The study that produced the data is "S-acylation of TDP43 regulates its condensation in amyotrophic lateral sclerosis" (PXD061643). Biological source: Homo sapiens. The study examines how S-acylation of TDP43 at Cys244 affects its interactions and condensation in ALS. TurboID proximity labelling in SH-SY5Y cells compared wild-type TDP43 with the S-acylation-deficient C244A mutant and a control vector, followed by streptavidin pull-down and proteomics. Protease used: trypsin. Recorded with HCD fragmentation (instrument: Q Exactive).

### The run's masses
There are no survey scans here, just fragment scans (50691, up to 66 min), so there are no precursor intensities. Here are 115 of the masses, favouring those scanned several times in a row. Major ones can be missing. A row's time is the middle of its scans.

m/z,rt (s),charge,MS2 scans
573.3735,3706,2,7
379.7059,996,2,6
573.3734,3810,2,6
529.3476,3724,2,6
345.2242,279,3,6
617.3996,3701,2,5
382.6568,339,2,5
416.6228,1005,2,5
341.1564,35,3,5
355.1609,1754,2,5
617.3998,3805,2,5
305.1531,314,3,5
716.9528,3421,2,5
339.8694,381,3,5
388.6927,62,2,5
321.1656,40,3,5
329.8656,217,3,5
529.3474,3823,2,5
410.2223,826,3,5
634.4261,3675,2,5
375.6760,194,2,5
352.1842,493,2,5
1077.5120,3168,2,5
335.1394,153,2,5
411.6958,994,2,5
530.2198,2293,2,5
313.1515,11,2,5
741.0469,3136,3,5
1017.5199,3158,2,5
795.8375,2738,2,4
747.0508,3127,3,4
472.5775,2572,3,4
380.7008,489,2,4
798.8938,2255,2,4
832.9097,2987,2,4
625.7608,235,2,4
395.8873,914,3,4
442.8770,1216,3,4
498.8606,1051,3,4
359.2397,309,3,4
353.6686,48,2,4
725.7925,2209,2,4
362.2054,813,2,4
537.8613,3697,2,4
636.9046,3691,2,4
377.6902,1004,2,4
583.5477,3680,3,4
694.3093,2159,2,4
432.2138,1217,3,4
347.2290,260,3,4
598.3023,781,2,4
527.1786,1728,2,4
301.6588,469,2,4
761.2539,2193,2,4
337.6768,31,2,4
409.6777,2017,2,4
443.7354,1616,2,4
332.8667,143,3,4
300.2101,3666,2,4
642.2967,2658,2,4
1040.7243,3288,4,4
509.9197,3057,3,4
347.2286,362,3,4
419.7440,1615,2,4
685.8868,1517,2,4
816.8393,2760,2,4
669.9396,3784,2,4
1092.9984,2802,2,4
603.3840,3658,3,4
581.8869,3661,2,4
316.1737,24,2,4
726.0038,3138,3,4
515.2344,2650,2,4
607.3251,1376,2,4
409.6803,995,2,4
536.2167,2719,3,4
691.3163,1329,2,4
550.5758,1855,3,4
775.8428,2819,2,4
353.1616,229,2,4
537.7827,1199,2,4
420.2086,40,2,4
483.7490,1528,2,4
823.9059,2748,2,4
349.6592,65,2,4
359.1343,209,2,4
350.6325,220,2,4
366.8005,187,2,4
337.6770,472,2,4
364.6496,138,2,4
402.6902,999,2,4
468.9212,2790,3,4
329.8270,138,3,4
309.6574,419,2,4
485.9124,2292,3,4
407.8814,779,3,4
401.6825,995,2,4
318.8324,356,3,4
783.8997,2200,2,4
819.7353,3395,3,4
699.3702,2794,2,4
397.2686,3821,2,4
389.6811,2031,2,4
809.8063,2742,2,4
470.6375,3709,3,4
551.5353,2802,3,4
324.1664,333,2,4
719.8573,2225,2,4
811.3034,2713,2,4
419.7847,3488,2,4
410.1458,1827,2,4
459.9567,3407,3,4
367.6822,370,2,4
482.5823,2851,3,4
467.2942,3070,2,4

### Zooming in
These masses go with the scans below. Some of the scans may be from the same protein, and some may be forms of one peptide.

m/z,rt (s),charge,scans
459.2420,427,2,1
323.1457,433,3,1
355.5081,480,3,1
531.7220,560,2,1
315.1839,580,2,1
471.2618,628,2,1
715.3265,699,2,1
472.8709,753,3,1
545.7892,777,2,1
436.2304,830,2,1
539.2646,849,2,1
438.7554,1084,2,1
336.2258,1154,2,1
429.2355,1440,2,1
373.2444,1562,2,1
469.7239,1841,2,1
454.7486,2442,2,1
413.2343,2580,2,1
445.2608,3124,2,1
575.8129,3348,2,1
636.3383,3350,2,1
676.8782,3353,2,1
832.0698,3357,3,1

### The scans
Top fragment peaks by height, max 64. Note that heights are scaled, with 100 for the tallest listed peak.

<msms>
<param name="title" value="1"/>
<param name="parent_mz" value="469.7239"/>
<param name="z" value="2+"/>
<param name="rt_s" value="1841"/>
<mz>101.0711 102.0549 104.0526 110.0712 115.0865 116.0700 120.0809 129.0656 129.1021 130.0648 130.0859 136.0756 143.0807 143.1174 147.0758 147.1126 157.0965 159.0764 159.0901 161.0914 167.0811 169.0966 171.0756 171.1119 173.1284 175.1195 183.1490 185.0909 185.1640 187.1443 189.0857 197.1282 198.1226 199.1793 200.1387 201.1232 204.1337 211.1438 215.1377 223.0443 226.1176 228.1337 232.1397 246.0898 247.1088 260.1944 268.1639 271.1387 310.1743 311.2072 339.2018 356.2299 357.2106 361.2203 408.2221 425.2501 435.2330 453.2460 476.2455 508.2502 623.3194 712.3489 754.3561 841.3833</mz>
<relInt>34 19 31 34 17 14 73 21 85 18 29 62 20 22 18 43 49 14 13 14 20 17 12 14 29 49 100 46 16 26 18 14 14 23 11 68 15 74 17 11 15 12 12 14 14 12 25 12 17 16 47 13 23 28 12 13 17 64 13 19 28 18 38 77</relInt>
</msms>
Rank 1: PSMFDVSR [almost certain]
Matched peaks: [(841.3833, "y7"), (120.0809, "imm(F)"), (157.0965, "a2"), (175.1195, "y1"), (185.0909, "b2"), (754.3561, "y6"), (104.0526, "imm(M)"), (361.2203, "y3"), (623.3194, "y5"), (167.0811, "b2-H2O"), (476.2455, "y4")]

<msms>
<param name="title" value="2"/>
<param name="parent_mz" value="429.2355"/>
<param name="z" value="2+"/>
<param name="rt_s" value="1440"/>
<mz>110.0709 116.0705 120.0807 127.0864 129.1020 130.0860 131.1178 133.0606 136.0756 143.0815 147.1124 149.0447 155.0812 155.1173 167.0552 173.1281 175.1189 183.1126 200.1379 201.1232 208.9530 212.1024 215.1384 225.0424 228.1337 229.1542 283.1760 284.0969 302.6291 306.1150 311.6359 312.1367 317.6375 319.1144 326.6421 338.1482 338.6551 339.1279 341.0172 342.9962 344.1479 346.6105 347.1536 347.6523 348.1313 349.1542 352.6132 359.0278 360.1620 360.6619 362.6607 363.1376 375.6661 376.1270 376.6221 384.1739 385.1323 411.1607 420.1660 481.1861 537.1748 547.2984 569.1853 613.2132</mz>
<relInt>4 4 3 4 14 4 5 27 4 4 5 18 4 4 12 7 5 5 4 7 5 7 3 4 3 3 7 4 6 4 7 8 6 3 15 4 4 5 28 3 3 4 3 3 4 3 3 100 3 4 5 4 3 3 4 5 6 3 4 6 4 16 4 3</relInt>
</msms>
Rank 1: none found

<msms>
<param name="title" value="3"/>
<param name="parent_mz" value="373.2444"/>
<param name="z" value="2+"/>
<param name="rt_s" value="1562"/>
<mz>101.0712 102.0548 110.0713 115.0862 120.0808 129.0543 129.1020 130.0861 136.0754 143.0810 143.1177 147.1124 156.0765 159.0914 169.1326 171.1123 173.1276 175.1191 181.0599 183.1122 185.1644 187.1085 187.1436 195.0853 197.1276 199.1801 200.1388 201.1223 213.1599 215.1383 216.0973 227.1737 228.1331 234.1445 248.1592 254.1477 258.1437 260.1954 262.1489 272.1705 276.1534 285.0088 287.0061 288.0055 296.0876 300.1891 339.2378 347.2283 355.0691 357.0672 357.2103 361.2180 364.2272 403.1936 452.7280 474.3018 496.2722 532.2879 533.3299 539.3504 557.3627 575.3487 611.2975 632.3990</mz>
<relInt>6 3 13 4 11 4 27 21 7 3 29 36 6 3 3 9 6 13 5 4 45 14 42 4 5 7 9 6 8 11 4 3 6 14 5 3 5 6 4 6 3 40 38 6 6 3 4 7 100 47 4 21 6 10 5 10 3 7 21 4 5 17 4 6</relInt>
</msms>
Rank 1: LVSVLSK [about even] / LSVVSLK [about even]
More than one sequence is compatible with the scan.
Matched peaks, assuming the first: [(185.1644, "a2"), (147.1124, "y1"), (129.1020, "y1-H2O"), (130.0861, "y1-NH3"), (533.3299, "y5"), (234.1445, "y2"), (215.1383, "y4-NH3^2"), (213.1599, "b2"), (347.2283, "y3"), (632.3990, "y6"), (300.1891, "b3")]

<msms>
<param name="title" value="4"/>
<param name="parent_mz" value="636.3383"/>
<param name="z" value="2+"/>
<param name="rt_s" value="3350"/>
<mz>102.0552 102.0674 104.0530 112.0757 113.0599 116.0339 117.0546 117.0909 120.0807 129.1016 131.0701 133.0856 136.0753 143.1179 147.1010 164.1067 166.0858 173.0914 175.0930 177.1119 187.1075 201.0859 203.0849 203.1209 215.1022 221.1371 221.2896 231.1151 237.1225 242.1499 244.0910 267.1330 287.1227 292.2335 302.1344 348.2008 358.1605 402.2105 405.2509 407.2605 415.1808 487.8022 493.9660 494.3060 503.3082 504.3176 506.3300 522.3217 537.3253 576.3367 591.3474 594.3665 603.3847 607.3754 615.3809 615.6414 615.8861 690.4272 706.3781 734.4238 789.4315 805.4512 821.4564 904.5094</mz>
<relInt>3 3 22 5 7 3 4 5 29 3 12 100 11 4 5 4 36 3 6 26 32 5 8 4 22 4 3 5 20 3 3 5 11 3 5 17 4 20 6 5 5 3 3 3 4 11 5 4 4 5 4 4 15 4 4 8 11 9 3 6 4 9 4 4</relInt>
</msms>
Rank 1: DVSPPPLVVMAF [almost certain]
Matched peaks: [(166.0858, "y1"), (187.1075, "a2"), (120.0807, "imm(F)"), (215.1022, "b2"), (104.0530, "imm(M)"), (237.1225, "y2"), (603.3847, "internal PPPLVV"), (504.3176, "internal PPPLV"), (805.4512, "b8"), (405.2509, "internal PPPL"), (302.1344, "b3"), (506.3300, "internal PPLVV"), (904.5094, "b9"), (706.3781, "b7")]

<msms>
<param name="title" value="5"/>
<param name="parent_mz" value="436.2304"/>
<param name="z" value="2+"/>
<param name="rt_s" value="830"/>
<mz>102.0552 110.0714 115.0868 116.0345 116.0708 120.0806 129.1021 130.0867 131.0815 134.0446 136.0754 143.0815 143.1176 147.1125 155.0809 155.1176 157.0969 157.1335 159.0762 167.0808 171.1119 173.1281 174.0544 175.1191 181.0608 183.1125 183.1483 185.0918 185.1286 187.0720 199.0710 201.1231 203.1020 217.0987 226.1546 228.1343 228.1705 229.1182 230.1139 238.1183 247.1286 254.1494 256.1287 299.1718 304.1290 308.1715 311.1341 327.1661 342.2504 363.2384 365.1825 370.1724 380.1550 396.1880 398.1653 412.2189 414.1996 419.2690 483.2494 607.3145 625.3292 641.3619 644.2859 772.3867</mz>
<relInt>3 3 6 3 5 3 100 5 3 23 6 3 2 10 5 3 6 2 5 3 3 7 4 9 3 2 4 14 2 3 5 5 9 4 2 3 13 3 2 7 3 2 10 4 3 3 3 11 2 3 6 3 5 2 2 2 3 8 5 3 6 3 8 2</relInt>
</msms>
Rank 1: TGGTPKVPD [about even]
Matched peaks: [(134.0446, "y1"), (159.0762, "b2"), (116.0345, "y1-H2O"), (414.1996, "b5"), (131.0815, "a2"), (641.3619, "b7"), (396.1880, "b5-H2O")]

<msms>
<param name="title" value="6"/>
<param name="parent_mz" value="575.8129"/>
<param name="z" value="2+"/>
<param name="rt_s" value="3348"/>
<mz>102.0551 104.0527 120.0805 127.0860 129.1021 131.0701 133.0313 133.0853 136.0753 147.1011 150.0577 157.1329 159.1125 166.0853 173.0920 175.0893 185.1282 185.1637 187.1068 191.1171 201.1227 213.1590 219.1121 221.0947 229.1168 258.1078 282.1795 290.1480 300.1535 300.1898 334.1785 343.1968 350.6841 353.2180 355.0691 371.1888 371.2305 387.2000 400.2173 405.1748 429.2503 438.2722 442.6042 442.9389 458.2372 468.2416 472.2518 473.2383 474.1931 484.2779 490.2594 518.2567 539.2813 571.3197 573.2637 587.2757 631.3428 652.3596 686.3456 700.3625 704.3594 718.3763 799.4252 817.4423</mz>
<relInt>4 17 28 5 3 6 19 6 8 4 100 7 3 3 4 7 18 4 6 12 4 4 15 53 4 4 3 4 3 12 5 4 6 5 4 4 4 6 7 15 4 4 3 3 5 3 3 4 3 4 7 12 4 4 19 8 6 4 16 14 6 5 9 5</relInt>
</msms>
Rank 1: FAADIISVLAM [almost certain]
Matched peaks: [(150.0577, "y1"), (221.0947, "y2"), (120.0805, "imm(F)"), (185.1282, "internal LA"), (104.0527, "imm(M)"), (219.1121, "b2"), (405.1748, "b4"), (700.3625, "b7-H2O"), (300.1898, "internal ISV"), (518.2567, "b5"), (191.1171, "a2"), (799.4252, "b8-H2O"), (157.1329, "internal LA-CO"), (187.1068, "internal SV"), (631.3428, "b6"), (334.1785, "y3"), (718.3763, "b7"), (817.4423, "b8"), (201.1227, "internal IS"), (371.1888, "internal AADI"), (185.1637, "internal VL-CO"), (290.1480, "b3"), (258.1078, "internal AAD"), (213.1590, "internal VL"), (371.2305, "internal SVLA"), (229.1168, "internal DI"), (282.1795, "internal ISV-H2O"), (159.1125, "internal SV-CO"), (300.1535, "internal ADI")]

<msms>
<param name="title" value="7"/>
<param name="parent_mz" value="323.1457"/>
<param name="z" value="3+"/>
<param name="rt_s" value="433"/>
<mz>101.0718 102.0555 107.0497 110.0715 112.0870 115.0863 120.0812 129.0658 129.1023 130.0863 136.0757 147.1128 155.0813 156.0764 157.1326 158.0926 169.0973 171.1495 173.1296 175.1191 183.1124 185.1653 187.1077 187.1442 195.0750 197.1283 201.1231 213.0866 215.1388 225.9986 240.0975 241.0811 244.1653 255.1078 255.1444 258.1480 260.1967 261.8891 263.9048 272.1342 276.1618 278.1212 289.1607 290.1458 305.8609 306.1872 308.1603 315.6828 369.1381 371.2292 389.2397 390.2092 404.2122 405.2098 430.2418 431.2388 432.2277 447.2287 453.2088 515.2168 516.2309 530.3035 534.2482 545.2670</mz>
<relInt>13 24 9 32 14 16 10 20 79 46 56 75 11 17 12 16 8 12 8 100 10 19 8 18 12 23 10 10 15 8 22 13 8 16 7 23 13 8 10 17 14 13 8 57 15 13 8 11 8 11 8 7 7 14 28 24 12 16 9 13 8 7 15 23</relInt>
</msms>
Rank 1: DRENYDR [highly likely]
Matched peaks: [(175.1191, "y1"), (290.1458, "y2"), (136.0757, "imm(Y)"), (102.0555, "imm(E)"), (272.1342, "b2"), (255.1078, "b2-NH3"), (158.0926, "y1-NH3"), (112.0870, "imm(R-NH3)"), (515.2168, "b4"), (453.2088, "y3")]

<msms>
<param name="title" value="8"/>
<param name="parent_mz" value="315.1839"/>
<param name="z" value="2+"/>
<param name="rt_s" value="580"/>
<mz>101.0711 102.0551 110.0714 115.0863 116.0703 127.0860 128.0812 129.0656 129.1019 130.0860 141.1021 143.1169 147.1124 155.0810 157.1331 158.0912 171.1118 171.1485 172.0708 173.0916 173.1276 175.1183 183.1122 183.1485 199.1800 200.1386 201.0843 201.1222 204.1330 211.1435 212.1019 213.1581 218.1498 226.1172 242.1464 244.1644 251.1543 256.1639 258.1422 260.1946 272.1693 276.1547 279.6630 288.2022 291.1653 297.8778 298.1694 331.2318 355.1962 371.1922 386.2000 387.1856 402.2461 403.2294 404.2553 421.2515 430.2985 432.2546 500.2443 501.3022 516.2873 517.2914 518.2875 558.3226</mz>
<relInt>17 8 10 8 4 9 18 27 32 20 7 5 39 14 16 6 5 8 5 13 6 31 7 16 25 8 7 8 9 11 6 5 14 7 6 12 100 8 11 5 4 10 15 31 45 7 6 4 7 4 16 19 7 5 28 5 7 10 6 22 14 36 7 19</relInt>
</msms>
Rank 1: AGPLSGK [almost certain]
Matched peaks: [(251.1543, "y5^2"), (291.1653, "y3"), (147.1124, "y1"), (129.1019, "y1-H2O"), (129.0656, "b2"), (501.3022, "y5"), (130.0860, "y1-NH3"), (558.3226, "y6"), (101.0711, "a2"), (279.6630, "y6^2"), (258.1422, "internal LSG"), (204.1330, "y2"), (355.1962, "internal GPLS"), (226.1172, "b3"), (242.1464, "y5-H2O^2")]

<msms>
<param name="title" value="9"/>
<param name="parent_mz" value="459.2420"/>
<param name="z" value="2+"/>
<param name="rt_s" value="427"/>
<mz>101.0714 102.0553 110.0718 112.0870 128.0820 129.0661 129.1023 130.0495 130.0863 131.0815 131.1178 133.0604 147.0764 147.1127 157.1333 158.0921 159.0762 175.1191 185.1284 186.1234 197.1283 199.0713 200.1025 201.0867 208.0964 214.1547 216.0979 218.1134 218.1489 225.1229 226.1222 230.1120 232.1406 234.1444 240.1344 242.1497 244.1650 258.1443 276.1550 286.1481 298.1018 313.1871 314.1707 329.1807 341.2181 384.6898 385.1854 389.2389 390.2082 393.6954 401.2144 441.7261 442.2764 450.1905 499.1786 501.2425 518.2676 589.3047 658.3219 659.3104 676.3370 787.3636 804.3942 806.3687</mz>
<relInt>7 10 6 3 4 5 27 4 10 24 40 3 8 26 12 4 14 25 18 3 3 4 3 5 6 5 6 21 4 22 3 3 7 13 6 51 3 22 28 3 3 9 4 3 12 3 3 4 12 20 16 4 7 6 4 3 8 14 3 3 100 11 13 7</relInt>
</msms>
Rank 1: IQSAQSQR [almost certain]
Matched peaks: [(676.3370, "y6"), (242.1497, "b2"), (175.1191, "y1"), (131.0815, "internal SA-CO"), (225.1229, "b2-NH3"), (393.6954, "y7-H2O^2"), (159.0762, "internal SA"), (589.3047, "y5"), (804.3942, "y7"), (390.2082, "y3"), (787.3636, "y7-NH3"), (518.2676, "y4"), (101.0714, "imm(Q)"), (216.0979, "internal QS"), (214.1547, "a2"), (158.0921, "y1-NH3"), (286.1481, "y2-NH3"), (200.1025, "internal AQ"), (501.2425, "y4-NH3"), (112.0870, "imm(R-NH3)"), (329.1807, "b3"), (658.3219, "y6-H2O"), (659.3104, "y6-NH3")]

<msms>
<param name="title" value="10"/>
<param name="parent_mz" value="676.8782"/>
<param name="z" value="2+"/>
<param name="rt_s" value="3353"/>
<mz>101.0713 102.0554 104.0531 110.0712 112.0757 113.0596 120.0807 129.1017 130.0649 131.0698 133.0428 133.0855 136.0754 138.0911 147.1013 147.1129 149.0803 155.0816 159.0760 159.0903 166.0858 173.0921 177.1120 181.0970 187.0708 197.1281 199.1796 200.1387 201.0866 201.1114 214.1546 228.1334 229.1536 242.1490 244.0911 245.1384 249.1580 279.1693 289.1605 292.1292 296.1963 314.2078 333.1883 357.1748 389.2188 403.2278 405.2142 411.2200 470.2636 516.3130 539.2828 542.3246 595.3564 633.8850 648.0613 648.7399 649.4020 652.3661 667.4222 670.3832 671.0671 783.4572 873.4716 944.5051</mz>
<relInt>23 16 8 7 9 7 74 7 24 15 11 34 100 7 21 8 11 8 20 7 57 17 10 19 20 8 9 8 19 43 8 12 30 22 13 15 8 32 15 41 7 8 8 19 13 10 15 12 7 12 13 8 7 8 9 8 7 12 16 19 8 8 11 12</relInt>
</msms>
Rank 1: IQDLSLLYQLF [almost certain]
Matched peaks: [(136.0754, "imm(Y)"), (120.0807, "imm(F)"), (166.0858, "y1"), (279.1693, "y2"), (101.0713, "imm(Q)"), (242.1490, "b2"), (357.1748, "b3"), (405.2142, "internal LYQ"), (539.2828, "b5-H2O"), (389.2188, "y3-H2O"), (652.3661, "b6-H2O"), (314.2078, "internal LSL"), (783.4572, "b7"), (214.1546, "a2"), (296.1963, "internal LSL-H2O"), (470.2636, "b4")]

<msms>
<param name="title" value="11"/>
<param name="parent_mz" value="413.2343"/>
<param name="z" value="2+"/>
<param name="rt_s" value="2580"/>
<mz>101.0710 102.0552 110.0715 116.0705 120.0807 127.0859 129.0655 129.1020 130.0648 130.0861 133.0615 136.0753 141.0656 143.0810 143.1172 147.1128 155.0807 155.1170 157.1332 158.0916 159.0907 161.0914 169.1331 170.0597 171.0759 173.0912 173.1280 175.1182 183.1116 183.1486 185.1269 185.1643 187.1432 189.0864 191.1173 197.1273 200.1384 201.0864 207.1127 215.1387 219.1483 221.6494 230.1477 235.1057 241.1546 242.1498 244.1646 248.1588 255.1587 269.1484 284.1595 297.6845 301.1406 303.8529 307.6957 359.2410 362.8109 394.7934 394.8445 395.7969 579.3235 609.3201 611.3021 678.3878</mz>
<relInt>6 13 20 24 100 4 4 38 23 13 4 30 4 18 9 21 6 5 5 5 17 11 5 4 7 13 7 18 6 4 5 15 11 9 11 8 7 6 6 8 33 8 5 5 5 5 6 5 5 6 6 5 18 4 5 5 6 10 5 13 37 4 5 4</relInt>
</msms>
Rank 1: FVSFLGR [highly likely]
Matched peaks: [(120.0807, "imm(F)"), (579.3235, "y5"), (219.1483, "a2"), (175.1182, "y1"), (158.0916, "y1-NH3"), (678.3878, "y6")]

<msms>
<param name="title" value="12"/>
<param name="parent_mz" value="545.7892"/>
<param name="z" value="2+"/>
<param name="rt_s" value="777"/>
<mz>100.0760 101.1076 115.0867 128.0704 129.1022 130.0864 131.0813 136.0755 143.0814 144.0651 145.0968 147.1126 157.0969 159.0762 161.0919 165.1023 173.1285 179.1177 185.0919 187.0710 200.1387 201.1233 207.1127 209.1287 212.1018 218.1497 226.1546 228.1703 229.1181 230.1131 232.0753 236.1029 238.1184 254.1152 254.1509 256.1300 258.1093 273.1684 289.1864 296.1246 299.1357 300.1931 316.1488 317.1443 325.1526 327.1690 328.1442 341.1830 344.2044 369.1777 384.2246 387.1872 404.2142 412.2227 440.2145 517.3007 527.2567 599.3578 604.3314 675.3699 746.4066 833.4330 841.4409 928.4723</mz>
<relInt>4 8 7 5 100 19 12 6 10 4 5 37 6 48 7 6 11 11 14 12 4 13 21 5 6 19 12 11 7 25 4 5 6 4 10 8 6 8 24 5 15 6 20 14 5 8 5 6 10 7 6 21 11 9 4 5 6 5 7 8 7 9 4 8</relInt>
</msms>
Rank 1: KEGSALTEGAK [more likely than not]
Matched peaks: [(129.1022, "y1-H2O"), (147.1126, "y1"), (387.1872, "y4-NH3"), (130.0864, "y1-NH3"), (218.1497, "y2"), (201.1233, "y2-NH3"), (404.2142, "y4"), (833.4330, "y9"), (101.1076, "a1"), (200.1387, "y2-H2O")]

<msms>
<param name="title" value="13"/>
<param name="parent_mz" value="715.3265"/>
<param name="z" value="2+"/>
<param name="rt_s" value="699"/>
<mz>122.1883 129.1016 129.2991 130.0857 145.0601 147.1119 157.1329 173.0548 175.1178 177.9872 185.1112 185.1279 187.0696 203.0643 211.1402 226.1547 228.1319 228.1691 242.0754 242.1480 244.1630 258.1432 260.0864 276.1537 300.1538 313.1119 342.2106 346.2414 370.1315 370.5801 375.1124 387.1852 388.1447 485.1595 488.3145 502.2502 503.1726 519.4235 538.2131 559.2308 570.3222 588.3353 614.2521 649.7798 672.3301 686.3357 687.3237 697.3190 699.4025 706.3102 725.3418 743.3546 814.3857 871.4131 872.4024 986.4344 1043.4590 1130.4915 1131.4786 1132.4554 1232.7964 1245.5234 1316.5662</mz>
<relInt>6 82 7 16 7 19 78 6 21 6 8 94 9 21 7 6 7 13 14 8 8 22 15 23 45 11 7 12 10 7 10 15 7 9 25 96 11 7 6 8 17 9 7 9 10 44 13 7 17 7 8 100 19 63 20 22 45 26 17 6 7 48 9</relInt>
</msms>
Rank 1: LADSGDGAGPSPEEK [almost certain]
Matched peaks: [(743.3546, "y7"), (502.2502, "y4"), (185.1279, "b2"), (129.1016, "y1-H2O"), (157.1329, "a2"), (871.4131, "y9"), (1245.5234, "y13"), (300.1538, "b3"), (1043.4590, "y11"), (686.3357, "y6"), (1130.4915, "y12"), (276.1537, "y2"), (986.4344, "y10"), (258.1432, "y2-H2O"), (203.0643, "internal DS"), (814.3857, "y8"), (147.1119, "y1"), (130.0857, "y1-NH3"), (387.1852, "b4"), (260.0864, "internal DSG"), (242.0754, "internal DSG-H2O"), (375.1124, "internal DSGD"), (649.7798, "y14-H2O^2"), (1316.5662, "y14"), (187.0696, "internal AD"), (559.2308, "b6"), (725.3418, "y7-H2O"), (706.3102, "precursor-H2O^2"), (614.2521, "y13-H2O^2"), (145.0601, "internal SG"), (173.0548, "internal GD")]

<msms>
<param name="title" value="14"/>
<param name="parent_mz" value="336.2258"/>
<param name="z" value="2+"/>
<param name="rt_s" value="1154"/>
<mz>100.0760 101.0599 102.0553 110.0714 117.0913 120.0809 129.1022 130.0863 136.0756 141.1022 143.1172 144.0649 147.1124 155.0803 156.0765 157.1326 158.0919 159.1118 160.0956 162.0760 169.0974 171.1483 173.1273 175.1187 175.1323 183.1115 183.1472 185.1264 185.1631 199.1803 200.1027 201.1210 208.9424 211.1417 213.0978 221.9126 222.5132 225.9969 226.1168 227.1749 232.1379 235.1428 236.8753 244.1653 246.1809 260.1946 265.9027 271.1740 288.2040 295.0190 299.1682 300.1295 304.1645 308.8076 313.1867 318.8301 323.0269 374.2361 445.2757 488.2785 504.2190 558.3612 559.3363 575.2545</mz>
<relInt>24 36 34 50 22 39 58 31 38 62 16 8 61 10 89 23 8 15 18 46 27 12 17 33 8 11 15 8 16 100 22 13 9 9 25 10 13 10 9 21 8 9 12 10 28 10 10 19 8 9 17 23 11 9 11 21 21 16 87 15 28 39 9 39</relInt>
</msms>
Rank 1: LLAGAVK [highly likely]
Matched peaks: [(199.1803, "a2"), (445.2757, "y5"), (147.1124, "y1"), (129.1022, "y1-H2O"), (558.3612, "y6"), (130.0863, "y1-NH3"), (246.1809, "y2"), (200.1027, "internal AGA"), (227.1749, "b2"), (299.1682, "internal AGAV"), (374.2361, "y4"), (313.1867, "internal LAGA")]

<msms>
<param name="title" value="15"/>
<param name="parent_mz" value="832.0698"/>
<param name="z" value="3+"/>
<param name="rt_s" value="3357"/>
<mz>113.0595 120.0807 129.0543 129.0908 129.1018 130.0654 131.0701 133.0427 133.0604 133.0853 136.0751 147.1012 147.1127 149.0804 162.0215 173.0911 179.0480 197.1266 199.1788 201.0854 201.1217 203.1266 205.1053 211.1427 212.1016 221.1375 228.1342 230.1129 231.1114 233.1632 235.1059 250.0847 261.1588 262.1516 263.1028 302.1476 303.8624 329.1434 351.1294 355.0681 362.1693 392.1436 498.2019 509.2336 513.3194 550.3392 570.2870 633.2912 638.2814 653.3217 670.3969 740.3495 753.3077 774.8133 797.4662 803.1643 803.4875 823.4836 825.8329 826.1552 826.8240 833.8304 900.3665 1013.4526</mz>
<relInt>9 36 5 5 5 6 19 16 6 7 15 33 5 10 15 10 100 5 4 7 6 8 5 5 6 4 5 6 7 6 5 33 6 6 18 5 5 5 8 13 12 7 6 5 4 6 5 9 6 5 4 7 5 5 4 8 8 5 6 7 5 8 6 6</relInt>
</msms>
Rank 1: FDVFEDFISPTTAAQTLLFTAC[+57.0215] [almost certain]
Matched peaks: [(179.0480, "y1"), (120.0807, "imm(F)"), (250.0847, "y2"), (263.1028, "b2"), (133.0427, "imm(C(cam))"), (362.1693, "b3"), (351.1294, "y3"), (392.1436, "internal FED"), (900.3665, "b7"), (638.2814, "b5"), (1013.4526, "b8"), (498.2019, "y4"), (235.1059, "a2"), (753.3077, "b6"), (570.2870, "internal PTTAAQ"), (509.2336, "b4")]

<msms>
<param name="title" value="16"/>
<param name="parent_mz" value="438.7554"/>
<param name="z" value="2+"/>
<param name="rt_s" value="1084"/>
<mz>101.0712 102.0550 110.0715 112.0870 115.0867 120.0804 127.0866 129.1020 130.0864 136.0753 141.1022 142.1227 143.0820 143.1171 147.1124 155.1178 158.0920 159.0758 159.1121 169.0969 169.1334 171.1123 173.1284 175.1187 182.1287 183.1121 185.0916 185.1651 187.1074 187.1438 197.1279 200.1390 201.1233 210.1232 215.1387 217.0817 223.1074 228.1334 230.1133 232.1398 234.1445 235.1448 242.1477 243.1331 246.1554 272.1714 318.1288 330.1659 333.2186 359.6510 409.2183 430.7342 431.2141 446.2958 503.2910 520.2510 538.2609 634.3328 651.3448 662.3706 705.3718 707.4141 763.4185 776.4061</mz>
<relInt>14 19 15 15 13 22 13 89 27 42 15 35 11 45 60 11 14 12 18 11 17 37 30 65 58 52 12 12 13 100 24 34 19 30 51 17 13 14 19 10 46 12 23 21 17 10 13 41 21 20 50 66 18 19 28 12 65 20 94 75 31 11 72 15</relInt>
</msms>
Rank 1: ITSELVSK [more likely than not] / LTDTLVSK [less likely]
More than one sequence is compatible with the scan.
Matched peaks, assuming the first: [(187.1438, "a2"), (129.1020, "y1-H2O"), (662.3706, "y6"), (763.4185, "y7"), (147.1124, "y1"), (215.1387, "b2"), (234.1445, "y2"), (330.1659, "internal SEL"), (130.0864, "y1-NH3"), (197.1279, "b2-H2O"), (446.2958, "y4"), (102.0550, "imm(E)"), (431.2141, "b4"), (318.1288, "internal TSE")]

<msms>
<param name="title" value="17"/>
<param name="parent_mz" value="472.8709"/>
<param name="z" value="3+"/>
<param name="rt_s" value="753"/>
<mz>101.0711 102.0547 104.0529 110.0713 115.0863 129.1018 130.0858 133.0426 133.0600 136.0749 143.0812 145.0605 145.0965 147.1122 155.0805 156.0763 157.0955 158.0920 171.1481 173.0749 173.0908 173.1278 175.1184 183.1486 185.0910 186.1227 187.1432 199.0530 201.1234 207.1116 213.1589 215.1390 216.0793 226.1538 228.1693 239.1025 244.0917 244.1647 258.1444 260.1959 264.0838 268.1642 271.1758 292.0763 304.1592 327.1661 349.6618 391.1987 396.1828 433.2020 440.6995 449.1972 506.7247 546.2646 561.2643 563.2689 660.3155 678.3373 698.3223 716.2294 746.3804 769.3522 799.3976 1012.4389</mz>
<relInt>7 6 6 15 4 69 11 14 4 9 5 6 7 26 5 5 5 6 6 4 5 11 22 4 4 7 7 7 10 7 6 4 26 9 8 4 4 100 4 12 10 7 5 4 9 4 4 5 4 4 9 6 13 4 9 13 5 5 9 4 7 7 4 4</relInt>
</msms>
Rank 1: C[+57.0215]MIDQAHQEER [almost certain]
Matched peaks: [(175.1184, "y1"), (110.0713, "imm(H)"), (133.0426, "a1"), (563.2689, "y9^2"), (506.7247, "y8^2"), (264.0838, "a2"), (561.2643, "y4"), (440.6995, "y7-NH3^2"), (304.1592, "y2"), (698.3223, "y5"), (101.0711, "imm(Q)"), (769.3522, "y6"), (102.0547, "imm(E)"), (158.0920, "y1-NH3"), (104.0529, "imm(M)"), (349.6618, "y5^2"), (292.0763, "b2"), (1012.4389, "y8"), (433.2020, "y3")]

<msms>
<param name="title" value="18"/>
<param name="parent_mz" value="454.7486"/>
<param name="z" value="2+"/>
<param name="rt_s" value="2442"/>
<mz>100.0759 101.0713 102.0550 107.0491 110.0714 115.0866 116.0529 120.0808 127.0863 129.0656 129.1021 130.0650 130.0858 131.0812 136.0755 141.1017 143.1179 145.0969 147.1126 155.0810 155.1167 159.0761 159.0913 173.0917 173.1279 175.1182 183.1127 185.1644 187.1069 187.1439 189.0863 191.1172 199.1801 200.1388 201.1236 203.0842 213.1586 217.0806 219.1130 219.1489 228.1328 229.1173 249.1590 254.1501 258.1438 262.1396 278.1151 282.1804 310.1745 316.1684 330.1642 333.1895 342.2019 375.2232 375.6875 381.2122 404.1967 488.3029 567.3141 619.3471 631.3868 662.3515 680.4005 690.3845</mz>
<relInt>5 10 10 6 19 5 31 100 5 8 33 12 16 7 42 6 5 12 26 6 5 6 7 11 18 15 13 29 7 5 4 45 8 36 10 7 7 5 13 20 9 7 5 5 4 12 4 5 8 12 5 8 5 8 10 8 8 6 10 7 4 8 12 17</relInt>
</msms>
Rank 1: AFAMIIDK [almost certain]
Matched peaks: [(120.0808, "imm(F)"), (191.1172, "a2"), (129.1021, "y1-H2O"), (147.1126, "y1"), (690.3845, "y6"), (130.0858, "y1-NH3"), (219.1130, "b2"), (316.1684, "internal AMI"), (262.1396, "y2"), (375.2232, "y3"), (310.1745, "y5^2"), (619.3471, "y5"), (488.3029, "y4"), (342.2019, "internal IID")]

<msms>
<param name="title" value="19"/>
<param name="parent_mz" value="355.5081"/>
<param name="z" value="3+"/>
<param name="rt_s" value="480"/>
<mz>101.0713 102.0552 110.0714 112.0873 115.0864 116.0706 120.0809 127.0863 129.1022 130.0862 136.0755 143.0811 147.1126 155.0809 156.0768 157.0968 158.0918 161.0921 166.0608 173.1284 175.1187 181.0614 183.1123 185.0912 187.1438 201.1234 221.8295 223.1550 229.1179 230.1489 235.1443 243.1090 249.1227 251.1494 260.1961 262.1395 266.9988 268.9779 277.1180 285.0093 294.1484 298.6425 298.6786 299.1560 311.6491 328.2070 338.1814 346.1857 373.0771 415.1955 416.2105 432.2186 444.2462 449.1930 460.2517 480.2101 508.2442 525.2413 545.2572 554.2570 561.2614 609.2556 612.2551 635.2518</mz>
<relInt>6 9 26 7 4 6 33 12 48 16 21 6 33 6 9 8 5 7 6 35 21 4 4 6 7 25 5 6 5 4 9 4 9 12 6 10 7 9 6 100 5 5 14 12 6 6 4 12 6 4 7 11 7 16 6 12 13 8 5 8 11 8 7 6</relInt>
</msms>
Rank 1: TSLKEDEDK [highly likely]
Matched peaks: [(129.1022, "y1-H2O"), (147.1126, "y1"), (130.0862, "y1-NH3"), (262.1395, "y2"), (102.0552, "imm(E)"), (161.0921, "a2"), (635.2518, "y5")]

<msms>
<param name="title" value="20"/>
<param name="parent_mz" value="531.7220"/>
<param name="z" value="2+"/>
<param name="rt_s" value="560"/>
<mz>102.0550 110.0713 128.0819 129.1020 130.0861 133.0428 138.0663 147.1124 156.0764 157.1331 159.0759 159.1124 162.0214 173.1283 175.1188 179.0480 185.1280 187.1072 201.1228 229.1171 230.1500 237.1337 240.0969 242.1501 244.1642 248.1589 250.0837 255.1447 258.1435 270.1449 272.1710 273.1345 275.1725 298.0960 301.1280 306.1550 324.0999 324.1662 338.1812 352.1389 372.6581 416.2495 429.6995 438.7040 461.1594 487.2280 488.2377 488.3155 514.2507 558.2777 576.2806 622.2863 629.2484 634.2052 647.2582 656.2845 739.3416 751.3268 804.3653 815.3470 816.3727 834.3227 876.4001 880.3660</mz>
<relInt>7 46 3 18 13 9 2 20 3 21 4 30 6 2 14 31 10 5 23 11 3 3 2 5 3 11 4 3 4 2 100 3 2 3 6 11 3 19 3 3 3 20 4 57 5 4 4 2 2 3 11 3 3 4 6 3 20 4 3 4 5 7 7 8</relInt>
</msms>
Rank 1: VETVHC[+57.0215]SAC[+57.0215] [about even]
Matched peaks: [(110.0713, "imm(H)"), (179.0480, "y1"), (201.1228, "a2"), (229.1171, "b2"), (133.0428, "imm(C(cam))"), (102.0550, "imm(E)"), (834.3227, "y7"), (634.2052, "y5"), (250.0837, "y2")]

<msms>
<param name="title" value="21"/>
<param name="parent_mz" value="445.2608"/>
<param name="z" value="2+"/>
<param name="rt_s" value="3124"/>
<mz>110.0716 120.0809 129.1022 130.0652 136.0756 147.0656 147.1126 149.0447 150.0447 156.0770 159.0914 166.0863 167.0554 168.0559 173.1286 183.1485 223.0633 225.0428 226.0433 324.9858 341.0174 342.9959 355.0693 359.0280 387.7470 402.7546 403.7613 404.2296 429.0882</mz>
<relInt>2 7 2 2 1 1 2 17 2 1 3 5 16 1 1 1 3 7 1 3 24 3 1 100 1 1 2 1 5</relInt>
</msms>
Rank 1: LNGQVLVF [less likely]
Matched peaks: [(120.0809, "imm(F)"), (166.0863, "y1")]

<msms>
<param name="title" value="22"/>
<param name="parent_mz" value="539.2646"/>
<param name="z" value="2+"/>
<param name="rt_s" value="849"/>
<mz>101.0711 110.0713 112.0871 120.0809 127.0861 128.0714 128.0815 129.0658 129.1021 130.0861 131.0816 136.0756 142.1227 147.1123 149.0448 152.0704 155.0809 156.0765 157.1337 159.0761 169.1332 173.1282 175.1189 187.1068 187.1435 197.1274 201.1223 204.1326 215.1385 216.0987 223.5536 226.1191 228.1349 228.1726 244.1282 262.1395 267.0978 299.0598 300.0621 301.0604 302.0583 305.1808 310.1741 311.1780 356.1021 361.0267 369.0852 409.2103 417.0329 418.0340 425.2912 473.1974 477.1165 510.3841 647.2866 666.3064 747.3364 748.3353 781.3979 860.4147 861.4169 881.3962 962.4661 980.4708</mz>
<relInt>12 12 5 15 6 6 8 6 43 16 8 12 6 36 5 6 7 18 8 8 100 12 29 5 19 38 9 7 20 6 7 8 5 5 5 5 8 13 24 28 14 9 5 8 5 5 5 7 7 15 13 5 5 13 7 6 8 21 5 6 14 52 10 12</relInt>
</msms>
Rank 1: PVSQQEFDK [almost certain]
Matched peaks: [(169.1332, "a2"), (881.3962, "y7"), (129.1021, "y1-H2O"), (197.1274, "b2"), (147.1123, "y1"), (130.0861, "y1-NH3"), (120.0809, "imm(F)"), (980.4708, "y8"), (101.0711, "imm(Q)"), (409.2103, "y3"), (666.3064, "y5"), (473.1974, "internal SQQE"), (262.1395, "y2"), (244.1282, "y2-H2O")]

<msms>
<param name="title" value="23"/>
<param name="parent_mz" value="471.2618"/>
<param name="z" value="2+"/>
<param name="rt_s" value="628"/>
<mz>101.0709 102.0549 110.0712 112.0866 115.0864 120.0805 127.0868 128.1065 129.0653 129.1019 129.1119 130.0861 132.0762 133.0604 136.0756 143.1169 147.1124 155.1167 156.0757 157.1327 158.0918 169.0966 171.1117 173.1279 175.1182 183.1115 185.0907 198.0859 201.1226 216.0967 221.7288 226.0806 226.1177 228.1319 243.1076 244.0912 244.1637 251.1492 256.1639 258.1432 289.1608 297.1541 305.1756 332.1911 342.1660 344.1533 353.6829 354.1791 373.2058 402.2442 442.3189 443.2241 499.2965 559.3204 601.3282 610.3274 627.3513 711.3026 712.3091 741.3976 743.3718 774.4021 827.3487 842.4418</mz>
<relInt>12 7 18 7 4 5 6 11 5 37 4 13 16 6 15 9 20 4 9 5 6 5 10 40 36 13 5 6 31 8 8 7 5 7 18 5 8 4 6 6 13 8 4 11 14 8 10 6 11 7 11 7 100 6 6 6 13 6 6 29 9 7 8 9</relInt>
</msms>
Rank 1: VTNQPIGGR [almost certain]
Matched peaks: [(499.2965, "y5"), (173.1279, "a2"), (175.1182, "y1"), (201.1226, "b2"), (741.3976, "y7"), (243.1076, "internal NQ"), (627.3513, "y6"), (289.1608, "y3"), (183.1115, "b2-H2O"), (101.0709, "imm(Q)"), (171.1117, "internal IG"), (143.1169, "internal IG-CO"), (842.4418, "y8"), (216.0967, "internal TN"), (344.1533, "internal TNQ"), (297.1541, "b3-H2O"), (112.0866, "imm(R-NH3)"), (402.2442, "y4"), (228.1319, "internal IGG"), (443.2241, "b4"), (610.3274, "y6-NH3"), (158.0918, "y1-NH3"), (198.0859, "internal TN-H2O"), (226.1177, "internal QP"), (129.1119, "imm(R)")]

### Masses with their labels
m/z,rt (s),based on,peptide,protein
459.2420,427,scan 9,IQSAQSQR,THRAP3
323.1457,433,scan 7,DRENYDR,DDX5
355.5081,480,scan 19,TSLKEDEDK,CKAP5
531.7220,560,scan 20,VETVHC[+57.0215]SAC[+57.0215] (uncertain),"ZNF326, if the peptide is right"
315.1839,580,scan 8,AGPLSGK,DDX5
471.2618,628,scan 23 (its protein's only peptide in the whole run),VTNQPIGGR,POLR1B (rests on one peptide)
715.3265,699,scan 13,LADSGDGAGPSPEEK,GPKOW
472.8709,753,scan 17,C[+57.0215]MIDQAHQEER,EIF3K
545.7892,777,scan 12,KEGSALTEGAK (uncertain),"EPB41L3, if the peptide is right"
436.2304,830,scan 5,TGGTPKVPD (only a guess),"UBR5, if the peptide is right"
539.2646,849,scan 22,PVSQQEFDK,GPKOW
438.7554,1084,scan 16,ITSELVSK (uncertain),"CKAP5, if the peptide is right"
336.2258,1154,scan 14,LLAGAVK,PSME3IP1
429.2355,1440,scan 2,unassigned,-
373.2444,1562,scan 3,LVSVLSK (uncertain),"KPNA2, if the peptide is right"
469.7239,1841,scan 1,PSMFDVSR,TRAP1
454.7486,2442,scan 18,AFAMIIDK,PCBP1 (or a close relative)
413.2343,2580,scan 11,FVSFLGR,KPNA2
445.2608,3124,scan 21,LNGQVLVF (only a guess),"SF3A1, if the peptide is right"
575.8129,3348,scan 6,FAADIISVLAM,PSMD2
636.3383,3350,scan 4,DVSPPPLVVMAF,POLA1
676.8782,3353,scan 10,IQDLSLLYQLF,CUL4B
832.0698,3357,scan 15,FDVFEDFISPTTAAQTLLFTAC[+57.0215],IPO7

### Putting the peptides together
- Scans 7 and 8: 2 peptides of Probable ATP-dependent RNA helicase DDX5 (DDX5, P17844). These scans cover residues 26-32 and 510-516 of its 614 residues.
- Scans 13 and 22: 2 peptides of G-patch domain and KOW motifs-containing protein (GPKOW, Q92917). These scans cover residues 32-46 and 291-299 of its 476 residues.